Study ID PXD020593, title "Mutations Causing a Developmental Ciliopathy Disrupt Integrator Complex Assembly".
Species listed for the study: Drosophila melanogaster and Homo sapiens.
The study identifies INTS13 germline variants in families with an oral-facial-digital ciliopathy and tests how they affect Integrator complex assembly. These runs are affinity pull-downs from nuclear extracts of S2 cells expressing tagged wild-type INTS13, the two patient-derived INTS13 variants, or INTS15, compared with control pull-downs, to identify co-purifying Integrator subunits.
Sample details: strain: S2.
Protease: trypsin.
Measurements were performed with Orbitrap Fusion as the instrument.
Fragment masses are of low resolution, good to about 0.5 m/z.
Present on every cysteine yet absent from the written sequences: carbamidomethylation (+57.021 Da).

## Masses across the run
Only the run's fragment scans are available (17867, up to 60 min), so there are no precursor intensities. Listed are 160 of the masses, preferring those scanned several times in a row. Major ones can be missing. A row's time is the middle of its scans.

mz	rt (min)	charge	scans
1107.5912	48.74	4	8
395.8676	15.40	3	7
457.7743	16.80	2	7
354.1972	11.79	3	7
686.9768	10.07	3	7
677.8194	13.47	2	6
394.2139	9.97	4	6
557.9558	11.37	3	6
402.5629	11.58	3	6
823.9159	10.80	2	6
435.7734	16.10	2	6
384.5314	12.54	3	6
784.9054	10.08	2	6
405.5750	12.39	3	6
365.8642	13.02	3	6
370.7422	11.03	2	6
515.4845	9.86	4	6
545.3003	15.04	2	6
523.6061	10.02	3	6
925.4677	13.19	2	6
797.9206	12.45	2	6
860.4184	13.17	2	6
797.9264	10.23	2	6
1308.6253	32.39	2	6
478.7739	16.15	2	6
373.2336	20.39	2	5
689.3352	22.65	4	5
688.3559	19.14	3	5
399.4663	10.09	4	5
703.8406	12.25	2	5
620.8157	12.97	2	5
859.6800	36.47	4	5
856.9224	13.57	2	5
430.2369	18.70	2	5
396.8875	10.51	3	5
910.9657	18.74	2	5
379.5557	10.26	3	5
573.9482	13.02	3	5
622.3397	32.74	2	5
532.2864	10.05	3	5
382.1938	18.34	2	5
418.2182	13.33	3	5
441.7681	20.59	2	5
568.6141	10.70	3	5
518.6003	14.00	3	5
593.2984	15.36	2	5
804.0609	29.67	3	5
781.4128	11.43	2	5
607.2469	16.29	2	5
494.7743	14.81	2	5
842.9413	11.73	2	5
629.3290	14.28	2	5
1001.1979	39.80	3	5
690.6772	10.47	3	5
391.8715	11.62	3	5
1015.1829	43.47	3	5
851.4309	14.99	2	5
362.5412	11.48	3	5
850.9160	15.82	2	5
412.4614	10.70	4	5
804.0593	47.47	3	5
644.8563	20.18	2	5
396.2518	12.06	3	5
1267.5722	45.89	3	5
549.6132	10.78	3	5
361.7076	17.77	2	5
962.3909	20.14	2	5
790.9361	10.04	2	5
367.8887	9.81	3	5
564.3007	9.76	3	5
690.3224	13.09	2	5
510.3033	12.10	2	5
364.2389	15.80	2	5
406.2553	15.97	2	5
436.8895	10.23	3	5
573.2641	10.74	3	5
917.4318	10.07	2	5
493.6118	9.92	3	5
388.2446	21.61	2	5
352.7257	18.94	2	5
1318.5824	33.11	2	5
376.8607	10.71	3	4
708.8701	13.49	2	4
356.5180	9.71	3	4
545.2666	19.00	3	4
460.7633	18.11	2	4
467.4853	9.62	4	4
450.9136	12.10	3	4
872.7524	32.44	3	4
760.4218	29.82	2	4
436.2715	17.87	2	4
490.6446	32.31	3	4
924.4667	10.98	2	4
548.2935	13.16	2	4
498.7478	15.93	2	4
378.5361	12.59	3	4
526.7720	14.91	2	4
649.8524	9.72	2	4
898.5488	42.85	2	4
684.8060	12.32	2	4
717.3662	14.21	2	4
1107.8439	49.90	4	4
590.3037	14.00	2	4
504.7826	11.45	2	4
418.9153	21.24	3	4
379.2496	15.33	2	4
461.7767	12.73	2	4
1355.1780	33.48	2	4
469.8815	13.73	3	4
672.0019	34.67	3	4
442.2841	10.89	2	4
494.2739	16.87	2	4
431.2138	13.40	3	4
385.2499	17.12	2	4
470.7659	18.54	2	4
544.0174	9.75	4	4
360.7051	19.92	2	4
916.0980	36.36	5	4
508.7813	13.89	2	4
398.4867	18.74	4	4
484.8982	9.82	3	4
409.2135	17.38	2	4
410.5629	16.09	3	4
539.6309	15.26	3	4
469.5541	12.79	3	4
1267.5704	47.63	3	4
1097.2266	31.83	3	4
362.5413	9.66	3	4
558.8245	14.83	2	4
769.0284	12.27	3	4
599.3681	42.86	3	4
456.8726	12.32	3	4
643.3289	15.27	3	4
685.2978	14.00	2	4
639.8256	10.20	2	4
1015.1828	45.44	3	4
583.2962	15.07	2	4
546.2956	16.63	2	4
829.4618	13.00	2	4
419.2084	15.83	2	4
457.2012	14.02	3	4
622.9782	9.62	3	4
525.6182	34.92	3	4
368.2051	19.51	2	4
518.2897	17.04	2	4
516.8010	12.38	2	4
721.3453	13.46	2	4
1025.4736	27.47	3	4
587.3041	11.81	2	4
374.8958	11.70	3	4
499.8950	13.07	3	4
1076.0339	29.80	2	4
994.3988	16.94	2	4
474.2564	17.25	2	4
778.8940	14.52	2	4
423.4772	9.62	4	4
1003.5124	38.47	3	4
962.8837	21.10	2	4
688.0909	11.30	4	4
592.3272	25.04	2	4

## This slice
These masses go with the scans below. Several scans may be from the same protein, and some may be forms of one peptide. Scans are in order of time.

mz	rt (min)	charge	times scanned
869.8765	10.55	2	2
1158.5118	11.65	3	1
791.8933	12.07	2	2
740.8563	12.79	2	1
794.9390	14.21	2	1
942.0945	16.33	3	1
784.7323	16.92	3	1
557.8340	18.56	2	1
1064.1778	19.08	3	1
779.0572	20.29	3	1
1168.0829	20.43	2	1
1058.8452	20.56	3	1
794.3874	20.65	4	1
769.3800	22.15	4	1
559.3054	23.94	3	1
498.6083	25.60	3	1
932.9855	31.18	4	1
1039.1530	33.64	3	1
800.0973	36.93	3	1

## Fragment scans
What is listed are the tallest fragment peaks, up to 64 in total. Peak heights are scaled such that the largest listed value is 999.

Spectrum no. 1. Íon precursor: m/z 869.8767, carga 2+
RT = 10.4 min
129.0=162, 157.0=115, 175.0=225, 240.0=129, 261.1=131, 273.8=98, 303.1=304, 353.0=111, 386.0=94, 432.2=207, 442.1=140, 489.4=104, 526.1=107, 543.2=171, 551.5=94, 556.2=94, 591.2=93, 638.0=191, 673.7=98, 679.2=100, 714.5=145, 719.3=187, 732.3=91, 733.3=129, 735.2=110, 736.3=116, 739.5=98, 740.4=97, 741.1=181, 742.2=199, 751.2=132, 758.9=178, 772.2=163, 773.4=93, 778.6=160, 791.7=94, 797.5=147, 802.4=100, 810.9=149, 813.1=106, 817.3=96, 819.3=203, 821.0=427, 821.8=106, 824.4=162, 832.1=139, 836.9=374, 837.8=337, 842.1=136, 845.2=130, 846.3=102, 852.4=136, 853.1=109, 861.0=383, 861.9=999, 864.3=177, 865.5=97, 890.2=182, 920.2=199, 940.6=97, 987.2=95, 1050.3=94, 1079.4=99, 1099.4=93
Candidates:
1. RQEEFEAQCEEQR, very high, 99%
Labelled peaks: [(129.0, "a1"), (157.0, "y1-H2O"), (175.0, "y1"), (303.1, "y2"), (432.2, "y3"), (543.2, "b4"), (791.7, "y12^2"), (819.3, "b6"), (861.0, "parent-H2O^2"), (920.2, "y7")]

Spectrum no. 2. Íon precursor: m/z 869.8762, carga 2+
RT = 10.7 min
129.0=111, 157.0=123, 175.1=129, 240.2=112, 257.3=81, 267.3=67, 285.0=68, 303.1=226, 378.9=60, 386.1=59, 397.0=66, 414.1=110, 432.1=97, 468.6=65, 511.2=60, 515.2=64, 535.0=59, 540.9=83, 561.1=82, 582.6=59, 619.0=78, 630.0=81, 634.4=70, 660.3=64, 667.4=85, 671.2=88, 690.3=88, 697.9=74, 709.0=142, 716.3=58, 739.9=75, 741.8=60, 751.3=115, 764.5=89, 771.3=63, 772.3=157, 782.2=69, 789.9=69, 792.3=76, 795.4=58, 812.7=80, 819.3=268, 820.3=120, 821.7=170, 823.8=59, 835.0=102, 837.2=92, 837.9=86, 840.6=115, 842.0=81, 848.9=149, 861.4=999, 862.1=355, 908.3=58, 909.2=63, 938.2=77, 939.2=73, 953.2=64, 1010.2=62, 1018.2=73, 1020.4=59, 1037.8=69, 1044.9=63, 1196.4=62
Same precursor as scan 1 and at about the same time. The peaks in common include scan 1's b6, y1, y2 and y3.
Candidates:
1. RQEEFEAQCEEQR, very high, 99%
Labelled peaks: [(129.0, "a1"), (157.0, "y1-H2O"), (175.1, "y1"), (303.1, "y2"), (386.1, "a3"), (397.0, "b3-NH3"), (414.1, "b3"), (432.1, "y3"), (515.2, "a4"), (561.1, "y4"), (690.3, "b5"), (819.3, "b6"), (820.3, "b6 isotope"), (1018.2, "b8"), (1196.4, "y9")]

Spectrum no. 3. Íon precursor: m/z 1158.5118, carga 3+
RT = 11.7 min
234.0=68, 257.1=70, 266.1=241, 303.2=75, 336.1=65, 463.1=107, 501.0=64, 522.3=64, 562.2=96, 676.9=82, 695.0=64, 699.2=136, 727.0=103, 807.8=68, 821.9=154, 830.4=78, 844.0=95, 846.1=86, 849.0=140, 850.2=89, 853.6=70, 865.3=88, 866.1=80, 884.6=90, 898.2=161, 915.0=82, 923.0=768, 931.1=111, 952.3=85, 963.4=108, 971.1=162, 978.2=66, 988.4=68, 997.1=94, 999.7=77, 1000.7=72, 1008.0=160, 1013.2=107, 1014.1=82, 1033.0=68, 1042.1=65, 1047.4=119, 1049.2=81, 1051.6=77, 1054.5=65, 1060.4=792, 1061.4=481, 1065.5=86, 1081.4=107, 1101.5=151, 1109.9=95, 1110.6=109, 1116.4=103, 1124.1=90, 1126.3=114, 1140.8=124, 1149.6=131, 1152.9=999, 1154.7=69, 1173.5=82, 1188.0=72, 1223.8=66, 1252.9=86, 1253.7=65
Candidates: not identified

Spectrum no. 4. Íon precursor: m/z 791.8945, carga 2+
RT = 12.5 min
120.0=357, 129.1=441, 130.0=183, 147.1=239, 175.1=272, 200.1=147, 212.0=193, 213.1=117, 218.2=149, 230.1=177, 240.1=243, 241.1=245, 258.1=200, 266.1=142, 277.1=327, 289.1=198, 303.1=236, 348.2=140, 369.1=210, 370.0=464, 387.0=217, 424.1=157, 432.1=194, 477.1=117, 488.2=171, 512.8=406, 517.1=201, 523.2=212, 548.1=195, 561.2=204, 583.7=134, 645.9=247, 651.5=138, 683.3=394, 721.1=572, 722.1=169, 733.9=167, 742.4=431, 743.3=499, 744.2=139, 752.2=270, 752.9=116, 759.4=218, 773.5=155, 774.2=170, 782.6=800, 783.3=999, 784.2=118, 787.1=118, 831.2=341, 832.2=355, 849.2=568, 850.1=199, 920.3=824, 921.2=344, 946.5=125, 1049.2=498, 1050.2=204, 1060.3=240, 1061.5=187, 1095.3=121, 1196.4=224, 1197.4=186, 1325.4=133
Candidates:
1. PPASAVNN(+0.98)SNAAAQAAK, high, 85%
2. PPASAVN(+0.98)NSNAAAQAAK, very low, 5%
3. PPASAVNNSN(+0.98)AAAQAAK, very low, 5%
Same sequence; the site is what is uncertain.
Labelled peaks for the leading candidate: [(129.1, "y1-H2O"), (147.1, "y1"), (200.1, "y2-H2O"), (218.2, "y2"), (266.1, "b3"), (289.1, "y3"), (424.1, "b5"), (488.2, "y5"), (523.2, "b6"), (743.3, "y16^2"), (752.2, "b8"), (782.6, "parent-H2O^2"), (831.2, "y9"), (946.5, "y10"), (1060.3, "y11"), (1061.5, "y11 isotope"), (1095.3, "b12")]

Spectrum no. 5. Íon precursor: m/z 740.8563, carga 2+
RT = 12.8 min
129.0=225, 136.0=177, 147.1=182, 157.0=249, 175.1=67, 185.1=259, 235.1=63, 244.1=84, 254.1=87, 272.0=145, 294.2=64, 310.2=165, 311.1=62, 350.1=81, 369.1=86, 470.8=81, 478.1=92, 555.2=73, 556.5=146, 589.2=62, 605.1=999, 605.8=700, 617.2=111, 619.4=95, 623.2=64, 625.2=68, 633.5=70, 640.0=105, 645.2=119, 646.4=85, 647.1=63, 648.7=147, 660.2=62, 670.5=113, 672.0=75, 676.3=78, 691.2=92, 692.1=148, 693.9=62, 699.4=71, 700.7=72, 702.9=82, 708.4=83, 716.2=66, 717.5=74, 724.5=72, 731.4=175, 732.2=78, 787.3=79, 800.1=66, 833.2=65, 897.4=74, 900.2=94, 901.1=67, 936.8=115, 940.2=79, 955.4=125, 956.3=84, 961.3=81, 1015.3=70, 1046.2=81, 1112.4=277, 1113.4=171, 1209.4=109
Candidates:
1. SPSPPSQQQAYYK, very high, 99%
Labelled peaks: [(129.0, "y1-H2O"), (136.0, "imm Y"), (147.1, "y1"), (157.0, "a2"), (185.1, "b2"), (244.1, "a3"), (254.1, "b3-H2O"), (272.0, "b3"), (310.2, "y2"), (369.1, "b4"), (605.1, "y10^2"), (648.7, "y11^2"), (1015.3, "y8"), (1112.4, "y9"), (1113.4, "y9 isotope"), (1209.4, "y10")]

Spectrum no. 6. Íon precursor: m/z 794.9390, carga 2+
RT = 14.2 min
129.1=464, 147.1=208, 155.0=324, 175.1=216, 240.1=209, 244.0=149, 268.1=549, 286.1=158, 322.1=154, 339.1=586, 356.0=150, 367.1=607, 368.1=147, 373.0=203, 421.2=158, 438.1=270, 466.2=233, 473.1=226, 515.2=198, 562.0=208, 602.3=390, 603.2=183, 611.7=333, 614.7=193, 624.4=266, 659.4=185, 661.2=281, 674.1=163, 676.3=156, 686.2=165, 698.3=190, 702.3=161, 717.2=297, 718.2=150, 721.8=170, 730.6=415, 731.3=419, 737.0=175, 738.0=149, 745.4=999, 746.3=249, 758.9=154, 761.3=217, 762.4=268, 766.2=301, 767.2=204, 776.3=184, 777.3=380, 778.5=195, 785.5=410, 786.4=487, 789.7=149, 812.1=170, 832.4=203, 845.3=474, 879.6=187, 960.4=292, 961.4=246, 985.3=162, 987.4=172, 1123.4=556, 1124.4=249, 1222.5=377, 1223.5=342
Candidates:
1. GPLVVYDKDEGLRK, very high, 99%
Labelled peaks: [(129.1, "y1-H2O"), (147.1, "y1"), (155.0, "b2"), (240.1, "a3"), (268.1, "b3"), (286.1, "y2-NH3"), (339.1, "a4"), (367.1, "b4"), (368.1, "b4 isotope"), (438.1, "a5"), (466.2, "b5"), (473.1, "y4"), (602.3, "y5"), (603.2, "y5 isotope"), (611.7, "y10^2"), (661.2, "y11^2"), (717.2, "y6"), (718.2, "y6 isotope"), (721.8, "b13^2"), (766.2, "y13^2"), (785.5, "parent-H2O^2"), (845.3, "y7"), (960.4, "y8"), (987.4, "b9"), (1123.4, "y9"), (1124.4, "y9 isotope"), (1222.5, "y10"), (1223.5, "y10 isotope")]

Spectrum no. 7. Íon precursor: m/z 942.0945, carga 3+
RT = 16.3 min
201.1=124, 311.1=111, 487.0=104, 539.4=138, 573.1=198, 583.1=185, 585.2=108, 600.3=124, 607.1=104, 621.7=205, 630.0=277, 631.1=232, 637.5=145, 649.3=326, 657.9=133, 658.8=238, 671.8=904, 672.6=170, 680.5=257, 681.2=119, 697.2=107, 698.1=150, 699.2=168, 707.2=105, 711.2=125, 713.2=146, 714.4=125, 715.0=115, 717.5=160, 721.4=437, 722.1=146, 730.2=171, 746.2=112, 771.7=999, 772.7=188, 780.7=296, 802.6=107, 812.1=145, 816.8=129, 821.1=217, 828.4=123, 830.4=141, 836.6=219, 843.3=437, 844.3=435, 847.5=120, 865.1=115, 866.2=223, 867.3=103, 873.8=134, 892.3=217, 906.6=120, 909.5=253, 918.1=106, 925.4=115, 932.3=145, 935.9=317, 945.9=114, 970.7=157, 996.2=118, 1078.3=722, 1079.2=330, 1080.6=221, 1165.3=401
Candidates:
1. NNHHGHN(+0.98)GYLNTVTVSPDGSLCTSGGK, low, 55%
2. NN(+0.98)HHGHNGYLNTVTVSPDGSLCTSGGK, very low, 15%
3. N(+0.98)NHHGHNGYLNTVTVSPDGSLCTSGGK, very low, 10%
Same sequence; the site is what is uncertain.
Labelled peaks for the leading candidate: [(573.1, "b10^2"), (583.1, "b16^3 or y12^2"), (697.2, "b6"), (721.4, "b13-H2O^2"), (722.1, "y7"), (730.2, "b13^2"), (771.7, "b14-H2O^2"), (780.7, "b14^2"), (812.1, "b7"), (830.4, "b15^2"), (866.2, "y9"), (867.3, "y9 isotope"), (873.8, "b16^2"), (935.9, "parent-H2O^3"), (1078.3, "y11"), (1079.2, "y11 isotope"), (1165.3, "y12")]

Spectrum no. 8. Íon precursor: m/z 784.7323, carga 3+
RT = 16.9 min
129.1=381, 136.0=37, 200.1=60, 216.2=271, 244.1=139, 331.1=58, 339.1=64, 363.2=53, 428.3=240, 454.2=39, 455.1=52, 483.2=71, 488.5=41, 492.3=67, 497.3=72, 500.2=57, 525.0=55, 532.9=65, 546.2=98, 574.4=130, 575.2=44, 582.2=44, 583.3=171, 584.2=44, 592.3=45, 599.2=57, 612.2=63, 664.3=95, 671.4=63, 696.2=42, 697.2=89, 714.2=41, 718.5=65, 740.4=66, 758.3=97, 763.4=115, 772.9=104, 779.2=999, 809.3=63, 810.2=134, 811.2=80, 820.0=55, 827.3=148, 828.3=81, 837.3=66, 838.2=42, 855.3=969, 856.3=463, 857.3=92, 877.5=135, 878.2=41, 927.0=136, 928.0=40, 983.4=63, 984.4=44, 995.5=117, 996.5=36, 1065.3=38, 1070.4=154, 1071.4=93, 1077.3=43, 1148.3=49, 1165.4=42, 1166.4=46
Candidates:
1. QAYHVDLPSATVSKPPDSQSPK, very high, 99%
Labelled peaks: [(129.1, "y1-H2O"), (136.0, "imm Y"), (200.1, "b2"), (244.1, "y2"), (331.1, "y3"), (363.2, "b3"), (428.3, "y8^2"), (483.2, "b4-NH3"), (492.3, "y9^2"), (500.2, "b4"), (546.2, "y5"), (582.2, "b5-NH3"), (583.3, "b11-H2O^2"), (592.3, "b11^2"), (599.2, "b5"), (664.3, "y19^3"), (671.4, "y13^2"), (696.2, "b6-H2O"), (697.2, "b6-NH3"), (714.2, "b6"), (758.3, "y7"), (763.4, "y15^2"), (809.3, "b7-H2O"), (810.2, "b7-NH3"), (811.2, "b7-NH3 isotope"), (820.0, "y16^2"), (827.3, "b7"), (828.3, "b7 isotope"), (855.3, "y8"), (856.3, "y8 isotope"), (877.5, "y17^2"), (927.0, "y18^2"), (995.5, "y19^2"), (1070.4, "y10"), (1071.4, "y10 isotope")]

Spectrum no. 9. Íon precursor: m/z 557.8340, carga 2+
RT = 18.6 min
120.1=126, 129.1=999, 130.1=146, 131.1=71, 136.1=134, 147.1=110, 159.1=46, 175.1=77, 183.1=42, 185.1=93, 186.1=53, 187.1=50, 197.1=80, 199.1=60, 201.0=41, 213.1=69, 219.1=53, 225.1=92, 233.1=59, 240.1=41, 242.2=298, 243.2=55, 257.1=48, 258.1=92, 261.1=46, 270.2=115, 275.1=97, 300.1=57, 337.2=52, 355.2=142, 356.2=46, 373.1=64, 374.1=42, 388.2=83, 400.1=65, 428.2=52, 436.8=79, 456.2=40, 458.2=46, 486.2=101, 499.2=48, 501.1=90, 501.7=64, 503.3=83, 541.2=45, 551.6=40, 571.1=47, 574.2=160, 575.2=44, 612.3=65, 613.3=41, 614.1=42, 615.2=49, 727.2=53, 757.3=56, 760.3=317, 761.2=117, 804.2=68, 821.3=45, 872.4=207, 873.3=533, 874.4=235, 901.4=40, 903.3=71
Candidates:
1. LKIWADIQK, very high, 99%
Labelled peaks: [(129.1, "y1-H2O"), (147.1, "y1"), (159.1, "imm W"), (225.1, "b2-NH3"), (242.2, "b2"), (257.1, "y2-H2O"), (258.1, "y2-NH3"), (275.1, "y2"), (337.2, "b3-H2O"), (355.2, "b3"), (356.2, "b3 isotope"), (388.2, "y3"), (486.2, "y4-NH3"), (503.3, "y4"), (541.2, "b4"), (574.2, "y5"), (575.2, "y5 isotope"), (612.3, "b5"), (760.3, "y6"), (761.2, "y6 isotope"), (873.3, "y7"), (874.4, "y7 isotope")]

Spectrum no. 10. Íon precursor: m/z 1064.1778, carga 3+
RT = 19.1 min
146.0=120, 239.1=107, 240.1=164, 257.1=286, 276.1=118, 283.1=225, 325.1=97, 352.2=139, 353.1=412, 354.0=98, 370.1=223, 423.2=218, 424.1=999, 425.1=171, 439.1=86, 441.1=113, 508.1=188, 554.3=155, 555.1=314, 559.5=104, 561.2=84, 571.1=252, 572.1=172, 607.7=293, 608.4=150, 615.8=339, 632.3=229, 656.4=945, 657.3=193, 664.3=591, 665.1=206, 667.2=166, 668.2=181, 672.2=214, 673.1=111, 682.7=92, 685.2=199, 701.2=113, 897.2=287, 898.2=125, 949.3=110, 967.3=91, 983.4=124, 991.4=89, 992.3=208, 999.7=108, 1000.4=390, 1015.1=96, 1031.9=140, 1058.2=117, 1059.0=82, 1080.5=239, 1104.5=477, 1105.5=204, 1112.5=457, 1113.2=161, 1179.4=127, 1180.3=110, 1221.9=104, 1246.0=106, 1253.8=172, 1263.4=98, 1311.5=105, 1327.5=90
Candidates:
1. QQLAMLPGQPGAPSGSGSAQPPPGQQM(+15.99)HYTR, high, 90%
Labelled peaks: [(239.1, "b2-H2O"), (240.1, "b2-NH3"), (257.1, "b2"), (276.1, "y2"), (352.2, "b3-H2O"), (353.1, "b3-NH3"), (354.0, "b3-NH3 isotope"), (370.1, "b3"), (423.2, "b4-H2O"), (424.1, "b4-NH3"), (425.1, "b4-NH3 isotope"), (439.1, "y3"), (441.1, "b4"), (554.3, "b5-H2O"), (555.1, "b5-NH3"), (615.8, "y10^2"), (664.3, "y11^2"), (667.2, "b6-H2O or y19^3"), (668.2, "b6-NH3"), (685.2, "b6"), (967.3, "b9"), (1000.4, "y19^2"), (1058.2, "parent-H2O^3"), (1104.5, "b11-NH3"), (1105.5, "b11-NH3 isotope"), (1112.5, "y22^2"), (1253.8, "y25^2"), (1327.5, "y11")]

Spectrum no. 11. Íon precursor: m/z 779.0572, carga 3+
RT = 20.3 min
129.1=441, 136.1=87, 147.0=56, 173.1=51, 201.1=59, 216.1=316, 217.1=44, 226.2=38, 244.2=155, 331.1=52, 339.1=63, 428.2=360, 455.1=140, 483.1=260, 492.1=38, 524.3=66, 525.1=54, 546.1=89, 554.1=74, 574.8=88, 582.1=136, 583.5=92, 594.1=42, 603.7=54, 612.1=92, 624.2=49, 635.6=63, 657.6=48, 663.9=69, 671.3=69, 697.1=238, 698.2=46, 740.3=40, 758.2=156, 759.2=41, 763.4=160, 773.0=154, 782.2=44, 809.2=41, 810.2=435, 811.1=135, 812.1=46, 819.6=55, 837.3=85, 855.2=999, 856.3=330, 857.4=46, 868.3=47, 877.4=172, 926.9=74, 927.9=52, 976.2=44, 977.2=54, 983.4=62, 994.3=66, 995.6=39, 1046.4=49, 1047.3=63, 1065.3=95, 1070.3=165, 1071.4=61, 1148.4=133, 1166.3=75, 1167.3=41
Relative to scan 8, this peptide measures about 17.03 Da lighter. Recurring here: scan 8's y7, y8, y8^2, y10, y13^2, y15^2, y17^2 and y18^2. Shifted by that mass, divided by the ion's charge: scan 8's b4 to 483.1, b5 to 582.1, b6 to 697.1, b7 to 810.2, b11^2 to 583.5.
Candidates:
1. (-17.03)-QAYHVDLPSATVSKPPDSQSPK, very high, 99%
Labelled peaks: [(129.1, "y1-H2O"), (136.1, "imm Y"), (147.0, "y1"), (244.2, "y2"), (428.2, "y8^2"), (455.1, "a4"), (483.1, "b4"), (546.1, "y5"), (554.1, "a5"), (574.8, "b11-H2O^2"), (582.1, "b5"), (583.5, "b11^2"), (624.2, "b12-H2O^2"), (671.3, "y13^2"), (697.1, "b6"), (698.2, "b6 isotope"), (740.3, "y7-H2O"), (758.2, "y7"), (759.2, "y7 isotope"), (763.4, "y15^2"), (773.0, "parent-H2O^3"), (782.2, "a7"), (810.2, "b7"), (811.1, "b7 isotope"), (837.3, "y8-H2O"), (855.2, "y8"), (856.3, "y8 isotope"), (868.3, "y17-H2O^2"), (877.4, "y17^2"), (926.9, "y18^2"), (977.2, "b9-NH3"), (983.4, "y9"), (994.3, "b9"), (1046.4, "b20^2"), (1047.3, "b10-H2O"), (1065.3, "b10"), (1070.3, "y10"), (1071.4, "y10 isotope"), (1148.4, "b11-H2O"), (1166.3, "b11"), (1167.3, "b11 isotope")]

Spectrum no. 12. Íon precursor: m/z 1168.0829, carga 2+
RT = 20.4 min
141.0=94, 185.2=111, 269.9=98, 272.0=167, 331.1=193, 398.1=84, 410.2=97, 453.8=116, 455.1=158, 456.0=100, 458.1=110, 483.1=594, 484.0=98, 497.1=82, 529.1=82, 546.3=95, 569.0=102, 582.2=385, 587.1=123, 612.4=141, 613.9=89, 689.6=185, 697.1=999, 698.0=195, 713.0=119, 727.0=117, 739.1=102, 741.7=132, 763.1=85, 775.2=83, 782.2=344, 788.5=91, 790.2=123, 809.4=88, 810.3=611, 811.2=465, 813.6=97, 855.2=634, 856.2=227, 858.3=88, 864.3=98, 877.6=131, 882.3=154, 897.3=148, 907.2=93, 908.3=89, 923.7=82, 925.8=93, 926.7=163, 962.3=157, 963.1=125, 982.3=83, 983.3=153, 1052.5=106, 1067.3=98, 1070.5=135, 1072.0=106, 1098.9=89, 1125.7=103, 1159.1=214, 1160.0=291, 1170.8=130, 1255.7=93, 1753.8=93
The same neutral mass as scan 11, in a different charge state and at about the same time. Recurring here: that scan's b5, b6, b7, y5, y8, y9, y10 and y17^2.
Candidates:
1. (-17.03)-QAYHVDLPSATVSKPPDSQSPK, high, 90%
Labelled peaks: [(331.1, "y3"), (455.1, "a4"), (483.1, "b4"), (484.0, "b4 isotope"), (529.1, "y5-NH3"), (546.3, "y5"), (582.2, "b5"), (697.1, "b6"), (698.0, "b6 isotope"), (782.2, "a7"), (810.3, "b7"), (855.2, "y8"), (856.2, "y8 isotope"), (877.6, "y17^2"), (907.2, "b8"), (983.3, "y9"), (1052.5, "y10-H2O"), (1070.5, "y10"), (1159.1, "parent-H2O^2"), (1753.8, "y17")]

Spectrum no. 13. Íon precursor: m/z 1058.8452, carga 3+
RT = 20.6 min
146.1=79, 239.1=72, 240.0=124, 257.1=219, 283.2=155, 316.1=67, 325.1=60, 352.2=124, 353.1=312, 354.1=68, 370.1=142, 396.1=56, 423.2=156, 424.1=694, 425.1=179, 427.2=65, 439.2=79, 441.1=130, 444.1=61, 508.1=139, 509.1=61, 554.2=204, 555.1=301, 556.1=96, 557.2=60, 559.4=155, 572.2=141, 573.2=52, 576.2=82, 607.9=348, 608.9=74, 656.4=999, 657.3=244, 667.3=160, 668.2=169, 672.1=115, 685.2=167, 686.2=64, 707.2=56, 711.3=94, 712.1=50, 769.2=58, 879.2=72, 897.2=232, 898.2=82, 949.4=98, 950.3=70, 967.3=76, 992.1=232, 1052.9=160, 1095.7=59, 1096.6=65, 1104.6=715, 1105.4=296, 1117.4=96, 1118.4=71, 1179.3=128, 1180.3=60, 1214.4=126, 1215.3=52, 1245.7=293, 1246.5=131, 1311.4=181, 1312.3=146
Compared with scan 10, this peptide measures about 16.00 Da lighter. Shared peaks include scan 10's b2, b3, b4, b6 and y3. Shifted by that mass, divided by the ion's charge: scan 10's y10^2 to 607.9, y11 to 1311.4, y11^2 to 656.4, y19^2 to 992.1, y22^2 to 1104.6.
Candidates:
1. QQLAMLPGQPGAPSGSGSAQPPPGQQMHYTR, high, 90%
Labelled peaks: [(239.1, "b2-H2O"), (240.0, "b2-NH3"), (257.1, "b2"), (352.2, "b3-H2O"), (353.1, "b3-NH3"), (370.1, "b3"), (423.2, "b4-H2O"), (424.1, "b4-NH3"), (425.1, "b4-NH3 isotope"), (439.2, "y3"), (441.1, "b4"), (554.2, "b5-H2O"), (555.1, "b5-NH3"), (556.1, "b5-NH3 isotope"), (559.4, "y9^2"), (572.2, "b5"), (573.2, "b5 isotope"), (576.2, "y4"), (607.9, "y10^2"), (656.4, "y11^2"), (667.3, "b6-H2O"), (668.2, "b6-NH3"), (685.2, "b6"), (686.2, "b6 isotope"), (707.2, "y5"), (949.4, "b9-H2O"), (992.1, "y19^2"), (1052.9, "parent-H2O^3"), (1104.6, "y22^2"), (1117.4, "y9"), (1118.4, "y9 isotope"), (1214.4, "y10"), (1215.3, "y10 isotope"), (1245.7, "y25^2"), (1311.4, "y11"), (1312.3, "y11 isotope")]

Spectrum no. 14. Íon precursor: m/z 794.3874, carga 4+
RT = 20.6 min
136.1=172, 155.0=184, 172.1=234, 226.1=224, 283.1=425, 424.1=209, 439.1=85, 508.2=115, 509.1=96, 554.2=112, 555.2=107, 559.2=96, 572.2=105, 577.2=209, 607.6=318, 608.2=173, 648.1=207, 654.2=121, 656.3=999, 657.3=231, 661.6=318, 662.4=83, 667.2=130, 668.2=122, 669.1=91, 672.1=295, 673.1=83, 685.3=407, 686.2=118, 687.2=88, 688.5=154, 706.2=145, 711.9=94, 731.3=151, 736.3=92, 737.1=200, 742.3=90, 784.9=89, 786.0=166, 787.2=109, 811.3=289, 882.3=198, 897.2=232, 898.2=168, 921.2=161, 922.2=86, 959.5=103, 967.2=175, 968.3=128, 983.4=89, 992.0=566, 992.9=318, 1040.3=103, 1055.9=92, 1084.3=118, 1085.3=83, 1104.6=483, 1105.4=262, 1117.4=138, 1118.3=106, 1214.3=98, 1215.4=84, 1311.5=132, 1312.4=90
The same neutral mass as scan 13, in a different charge state and at about the same time. The peaks in common include scan 13's b5, b6, y3, y9, y11, y11^2, y19^2 and y22^2.
Candidates:
1. QQLAMLPGQPGAPSGSGSAQPPPGQQMHYTR, high, 90%
Labelled peaks: [(136.1, "imm Y"), (439.1, "y3"), (554.2, "b5-H2O"), (559.2, "y4-NH3 or y9^2"), (572.2, "b5"), (656.3, "y11^2"), (661.6, "y19^3"), (685.3, "b6"), (686.2, "b6 isotope"), (992.0, "y19^2"), (1055.9, "y21^2"), (1104.6, "y22^2"), (1117.4, "y9"), (1118.3, "y9 isotope"), (1311.5, "y11"), (1312.4, "y11 isotope")]

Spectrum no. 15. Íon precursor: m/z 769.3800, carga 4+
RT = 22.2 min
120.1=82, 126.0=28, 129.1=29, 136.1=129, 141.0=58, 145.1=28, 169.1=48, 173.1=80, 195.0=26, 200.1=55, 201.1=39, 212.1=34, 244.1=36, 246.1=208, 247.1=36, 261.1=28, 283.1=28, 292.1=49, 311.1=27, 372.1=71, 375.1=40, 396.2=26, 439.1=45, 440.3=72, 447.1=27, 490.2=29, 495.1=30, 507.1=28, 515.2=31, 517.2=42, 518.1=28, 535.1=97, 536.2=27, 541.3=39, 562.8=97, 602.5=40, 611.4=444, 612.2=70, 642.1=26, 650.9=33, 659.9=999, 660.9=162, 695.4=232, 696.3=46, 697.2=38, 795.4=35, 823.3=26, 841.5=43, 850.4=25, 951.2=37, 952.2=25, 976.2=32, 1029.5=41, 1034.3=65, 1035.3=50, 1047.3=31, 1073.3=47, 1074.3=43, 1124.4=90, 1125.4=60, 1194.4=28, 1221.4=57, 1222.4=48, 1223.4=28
Candidates:
1. TAAQYPGTGTVFYQTVAPPPTTQHQADAR, very high, 99%
Labelled peaks: [(120.1, "imm F"), (136.1, "imm Y"), (145.1, "a2"), (173.1, "b2"), (244.1, "b3"), (246.1, "y2"), (372.1, "b4"), (517.2, "b5-H2O"), (535.1, "b5"), (536.2, "b5 isotope"), (562.8, "y10^2"), (611.4, "y11^2"), (659.9, "y12^2"), (695.4, "y13^2"), (795.4, "y15^2"), (1029.5, "b11-H2O"), (1047.3, "b11"), (1124.4, "y10"), (1125.4, "y10 isotope"), (1194.4, "b12"), (1221.4, "y11"), (1222.4, "y11 isotope")]

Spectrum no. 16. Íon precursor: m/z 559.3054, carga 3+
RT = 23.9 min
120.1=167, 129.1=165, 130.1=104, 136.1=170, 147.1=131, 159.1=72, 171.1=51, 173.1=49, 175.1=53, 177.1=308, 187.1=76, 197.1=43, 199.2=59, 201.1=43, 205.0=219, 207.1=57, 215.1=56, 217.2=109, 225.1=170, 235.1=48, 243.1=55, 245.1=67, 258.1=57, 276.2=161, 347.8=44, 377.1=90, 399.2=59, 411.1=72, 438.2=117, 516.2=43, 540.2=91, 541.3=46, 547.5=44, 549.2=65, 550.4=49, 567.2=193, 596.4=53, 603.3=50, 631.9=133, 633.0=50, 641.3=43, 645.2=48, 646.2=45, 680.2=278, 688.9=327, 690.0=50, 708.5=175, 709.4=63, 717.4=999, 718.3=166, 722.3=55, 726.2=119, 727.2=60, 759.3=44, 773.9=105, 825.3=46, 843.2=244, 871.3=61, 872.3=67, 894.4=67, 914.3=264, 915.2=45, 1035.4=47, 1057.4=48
Candidates:
1. (+42.01)-SLGNARPLVSVYTEK, very high, 99%
Labelled peaks: [(129.1, "y1-H2O"), (136.1, "imm Y"), (147.1, "y1"), (215.1, "a2"), (225.1, "b2-H2O"), (243.1, "b2"), (258.1, "y2-H2O"), (276.2, "y2"), (377.1, "y3"), (540.2, "y4"), (596.4, "y10^2"), (631.9, "y11^2"), (641.3, "b6"), (680.2, "y12-H2O^2 or y12-NH3^2"), (688.9, "y12^2"), (708.5, "y13-H2O^2 or y6-H2O"), (717.4, "y13^2"), (726.2, "y6"), (727.2, "y6 isotope"), (773.9, "y14^2"), (825.3, "y7")]

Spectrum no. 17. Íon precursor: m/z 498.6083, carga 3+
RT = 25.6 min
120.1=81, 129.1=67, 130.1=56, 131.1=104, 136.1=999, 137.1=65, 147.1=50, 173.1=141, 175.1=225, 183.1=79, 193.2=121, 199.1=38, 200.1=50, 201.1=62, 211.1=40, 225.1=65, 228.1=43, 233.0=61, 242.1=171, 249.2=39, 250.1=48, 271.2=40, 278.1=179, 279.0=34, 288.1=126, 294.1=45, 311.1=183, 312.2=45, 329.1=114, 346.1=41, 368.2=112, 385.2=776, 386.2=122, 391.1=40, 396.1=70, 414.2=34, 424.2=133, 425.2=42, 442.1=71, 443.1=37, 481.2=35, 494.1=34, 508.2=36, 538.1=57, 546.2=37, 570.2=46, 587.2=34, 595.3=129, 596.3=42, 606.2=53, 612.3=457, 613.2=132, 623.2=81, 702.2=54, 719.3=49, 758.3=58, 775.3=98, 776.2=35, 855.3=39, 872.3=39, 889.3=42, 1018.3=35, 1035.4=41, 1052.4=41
Candidates:
1. LQSIYNYNLPLR, very high, 99%
Labelled peaks: [(136.1, "imm Y"), (175.1, "y1"), (193.2, "y3^2"), (225.1, "b2-NH3"), (242.1, "b2"), (288.1, "y2"), (311.1, "b3-H2O"), (329.1, "b3"), (368.2, "y3-NH3"), (385.2, "y3"), (386.2, "y3 isotope"), (414.2, "a4"), (424.2, "b4-H2O"), (595.3, "y5-NH3 or b10-H2O^2"), (612.3, "y5"), (613.2, "y5 isotope"), (719.3, "b6"), (775.3, "y6"), (776.2, "y6 isotope"), (1052.4, "y8")]

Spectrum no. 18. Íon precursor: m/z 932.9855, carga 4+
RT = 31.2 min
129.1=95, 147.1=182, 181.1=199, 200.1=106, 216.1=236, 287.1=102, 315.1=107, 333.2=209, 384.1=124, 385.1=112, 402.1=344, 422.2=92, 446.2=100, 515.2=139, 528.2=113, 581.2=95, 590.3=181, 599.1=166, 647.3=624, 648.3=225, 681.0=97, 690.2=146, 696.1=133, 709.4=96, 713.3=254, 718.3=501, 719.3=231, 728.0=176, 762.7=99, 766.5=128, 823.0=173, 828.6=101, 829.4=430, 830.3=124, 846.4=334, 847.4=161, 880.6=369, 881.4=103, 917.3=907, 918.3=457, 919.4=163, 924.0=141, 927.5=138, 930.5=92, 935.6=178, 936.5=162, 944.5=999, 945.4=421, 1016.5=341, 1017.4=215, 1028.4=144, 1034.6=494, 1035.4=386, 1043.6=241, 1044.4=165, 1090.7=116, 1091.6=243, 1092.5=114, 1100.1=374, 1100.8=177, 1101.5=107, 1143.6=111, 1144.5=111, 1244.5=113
Candidates:
1. APSQSQPMQVLHINLDQPTISQADLVAQAGGSLSVK, very high, 99%
Labelled peaks: [(147.1, "y1"), (315.1, "y3-H2O"), (333.2, "y3"), (384.1, "b4"), (446.2, "y4"), (581.2, "b6-H2O"), (590.3, "y6"), (599.1, "b6"), (647.3, "y7"), (648.3, "y7 isotope"), (709.4, "b13^2"), (718.3, "y8"), (719.3, "y8 isotope"), (766.5, "b14^2"), (823.0, "b15^2"), (846.4, "y9"), (847.4, "y9 isotope"), (880.6, "b16^2"), (917.3, "y10"), (918.3, "y10 isotope"), (944.5, "b17^2"), (1016.5, "y11"), (1017.4, "y11 isotope"), (1043.6, "b19^2"), (1100.1, "b20^2"), (1143.6, "b21^2"), (1244.5, "y13")]

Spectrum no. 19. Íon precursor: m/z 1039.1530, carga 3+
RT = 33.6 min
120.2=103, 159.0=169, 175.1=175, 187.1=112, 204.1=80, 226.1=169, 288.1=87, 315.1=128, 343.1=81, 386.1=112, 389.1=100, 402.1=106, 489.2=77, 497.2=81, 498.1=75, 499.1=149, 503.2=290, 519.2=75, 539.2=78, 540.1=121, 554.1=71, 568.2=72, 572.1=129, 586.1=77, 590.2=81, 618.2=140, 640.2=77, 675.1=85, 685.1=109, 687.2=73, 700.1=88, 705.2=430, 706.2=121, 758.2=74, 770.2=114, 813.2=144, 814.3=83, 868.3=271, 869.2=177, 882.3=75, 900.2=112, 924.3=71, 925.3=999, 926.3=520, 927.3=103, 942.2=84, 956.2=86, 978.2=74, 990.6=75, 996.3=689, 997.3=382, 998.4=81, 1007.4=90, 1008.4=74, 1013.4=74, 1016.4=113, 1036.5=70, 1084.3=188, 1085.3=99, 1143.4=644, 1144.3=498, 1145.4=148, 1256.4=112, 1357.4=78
Candidates:
1. ADQPQCLSLAWSTDGQTLFAGYSDNTIR, very high, 99%
Labelled peaks: [(159.0, "imm W"), (175.1, "y1"), (288.1, "y2"), (315.1, "b3"), (389.1, "y3"), (503.2, "y4"), (540.1, "b5"), (572.1, "y10^2"), (618.2, "y5"), (687.2, "y6-H2O"), (700.1, "b6"), (705.2, "y6"), (706.2, "y6 isotope"), (813.2, "b7"), (814.3, "b7 isotope"), (868.3, "y7"), (869.2, "y7 isotope"), (882.3, "b8-H2O"), (900.2, "b8"), (925.3, "y8"), (926.3, "y8 isotope"), (996.3, "y9"), (997.3, "y9 isotope"), (1007.4, "y18-H2O^2"), (1013.4, "b9"), (1016.4, "y18^2"), (1084.3, "b10"), (1085.3, "b10 isotope"), (1143.4, "y10"), (1144.3, "y10 isotope"), (1256.4, "y11")]

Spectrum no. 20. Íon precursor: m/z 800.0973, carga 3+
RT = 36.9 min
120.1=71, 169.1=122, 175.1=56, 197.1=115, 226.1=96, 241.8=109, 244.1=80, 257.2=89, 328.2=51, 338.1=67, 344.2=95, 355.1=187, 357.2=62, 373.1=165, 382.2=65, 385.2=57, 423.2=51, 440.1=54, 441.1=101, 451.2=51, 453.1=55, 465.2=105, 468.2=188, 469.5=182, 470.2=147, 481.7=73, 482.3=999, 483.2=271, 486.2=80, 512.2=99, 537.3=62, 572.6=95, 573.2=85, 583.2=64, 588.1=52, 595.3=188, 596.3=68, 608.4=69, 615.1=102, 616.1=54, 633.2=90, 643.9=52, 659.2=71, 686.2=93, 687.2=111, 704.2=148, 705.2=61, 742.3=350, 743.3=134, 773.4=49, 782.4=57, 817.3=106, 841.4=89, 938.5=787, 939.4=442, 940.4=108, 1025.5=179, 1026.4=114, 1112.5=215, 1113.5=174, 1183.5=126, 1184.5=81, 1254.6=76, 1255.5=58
Candidates:
1. ENELFAIQQAAASSPVFLPPLR, very high, 99%
Labelled peaks: [(175.1, "y1"), (241.8, "y4^2"), (244.1, "b2"), (373.1, "b3"), (385.2, "y3"), (465.2, "y4-NH3"), (468.2, "b4-H2O"), (482.3, "y4"), (483.2, "y4 isotope"), (486.2, "b4"), (583.2, "y11-H2O^2"), (595.3, "y5"), (596.3, "y5 isotope"), (608.4, "b11^2"), (615.1, "b5-H2O"), (633.2, "b5"), (643.9, "b12^2"), (686.2, "b6-H2O"), (687.2, "b13^2 or b6-NH3"), (704.2, "b6"), (705.2, "b6 isotope"), (742.3, "y6"), (743.3, "y6 isotope"), (782.4, "y15-H2O^2"), (817.3, "b7"), (841.4, "y7"), (938.5, "y8"), (939.4, "y8 isotope"), (1025.5, "y9"), (1026.4, "y9 isotope"), (1112.5, "y10 or b21^2"), (1183.5, "y11"), (1184.5, "y11 isotope"), (1254.6, "y12"), (1255.5, "y12 isotope")]

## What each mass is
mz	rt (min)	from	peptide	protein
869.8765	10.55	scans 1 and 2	RQEEFEAQCEEQR	LD41464p (Q7JQT8)
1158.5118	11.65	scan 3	unlabelled	-
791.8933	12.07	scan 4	PPASAVNN(+0.98)SNAAAQAAK (site uncertain)	LD41464p (Q7JQT8)
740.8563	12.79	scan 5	SPSPPSQQQAYYK	LD41464p (Q7JQT8)
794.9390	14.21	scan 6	GPLVVYDKDEGLRK	RpL4
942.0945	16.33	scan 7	NNHHGHN(+0.98)GYLNTVTVSPDGSLCTSGGK (site uncertain)	Rack1
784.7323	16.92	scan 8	QAYHVDLPSATVSKPPDSQSPK	LD41464p (Q7JQT8)
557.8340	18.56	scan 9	LKIWADIQK	RpL4
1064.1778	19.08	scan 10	QQLAMLPGQPGAPSGSGSAQPPPGQQM(+15.99)HYTR	LD41464p (Q7JQT8)
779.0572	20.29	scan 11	(-17.03)-QAYHVDLPSATVSKPPDSQSPK	LD41464p (Q7JQT8)
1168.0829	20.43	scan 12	(-17.03)-QAYHVDLPSATVSKPPDSQSPK	LD41464p (Q7JQT8)
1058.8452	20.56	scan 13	QQLAMLPGQPGAPSGSGSAQPPPGQQMHYTR	LD41464p (Q7JQT8)
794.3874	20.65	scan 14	QQLAMLPGQPGAPSGSGSAQPPPGQQMHYTR	LD41464p (Q7JQT8)
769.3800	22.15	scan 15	TAAQYPGTGTVFYQTVAPPPTTQHQADAR	LD41464p (Q7JQT8)
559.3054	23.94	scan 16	(+42.01)-SLGNARPLVSVYTEK	RpL4
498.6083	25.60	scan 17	LQSIYNYNLPLR	LD41464p (Q7JQT8)
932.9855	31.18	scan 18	APSQSQPMQVLHINLDQPTISQADLVAQAGGSLSVK	LD41464p (Q7JQT8)
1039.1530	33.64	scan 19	ADQPQCLSLAWSTDGQTLFAGYSDNTIR	Rack1
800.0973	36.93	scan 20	ENELFAIQQAAASSPVFLPPLR	LD41464p (Q7JQT8)

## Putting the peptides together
- Scans 1, 2, 4, 5, 8, 10, 11, 12, 13, 14, 15, 17, 18 and 20: 9 peptides of LD41464p (Dmel\CG17002, Q7JQT8). These scans cover residues 2-18, 40-52, 112-133, 157-169, 196-294 and 388-418 of its 421 residues.
- Scans 6, 9 and 16: 3 peptides of Large ribosomal subunit protein uL4 (RpL4, P09180). These scans cover residues 2-16, 177-185 and 209-222 of its 401 residues.
- Scans 7 and 19: 2 peptides of Small ribosomal subunit protein RACK1 (Rack1, O18640). These scans cover residues 187-213 and 282-309 of its 318 residues.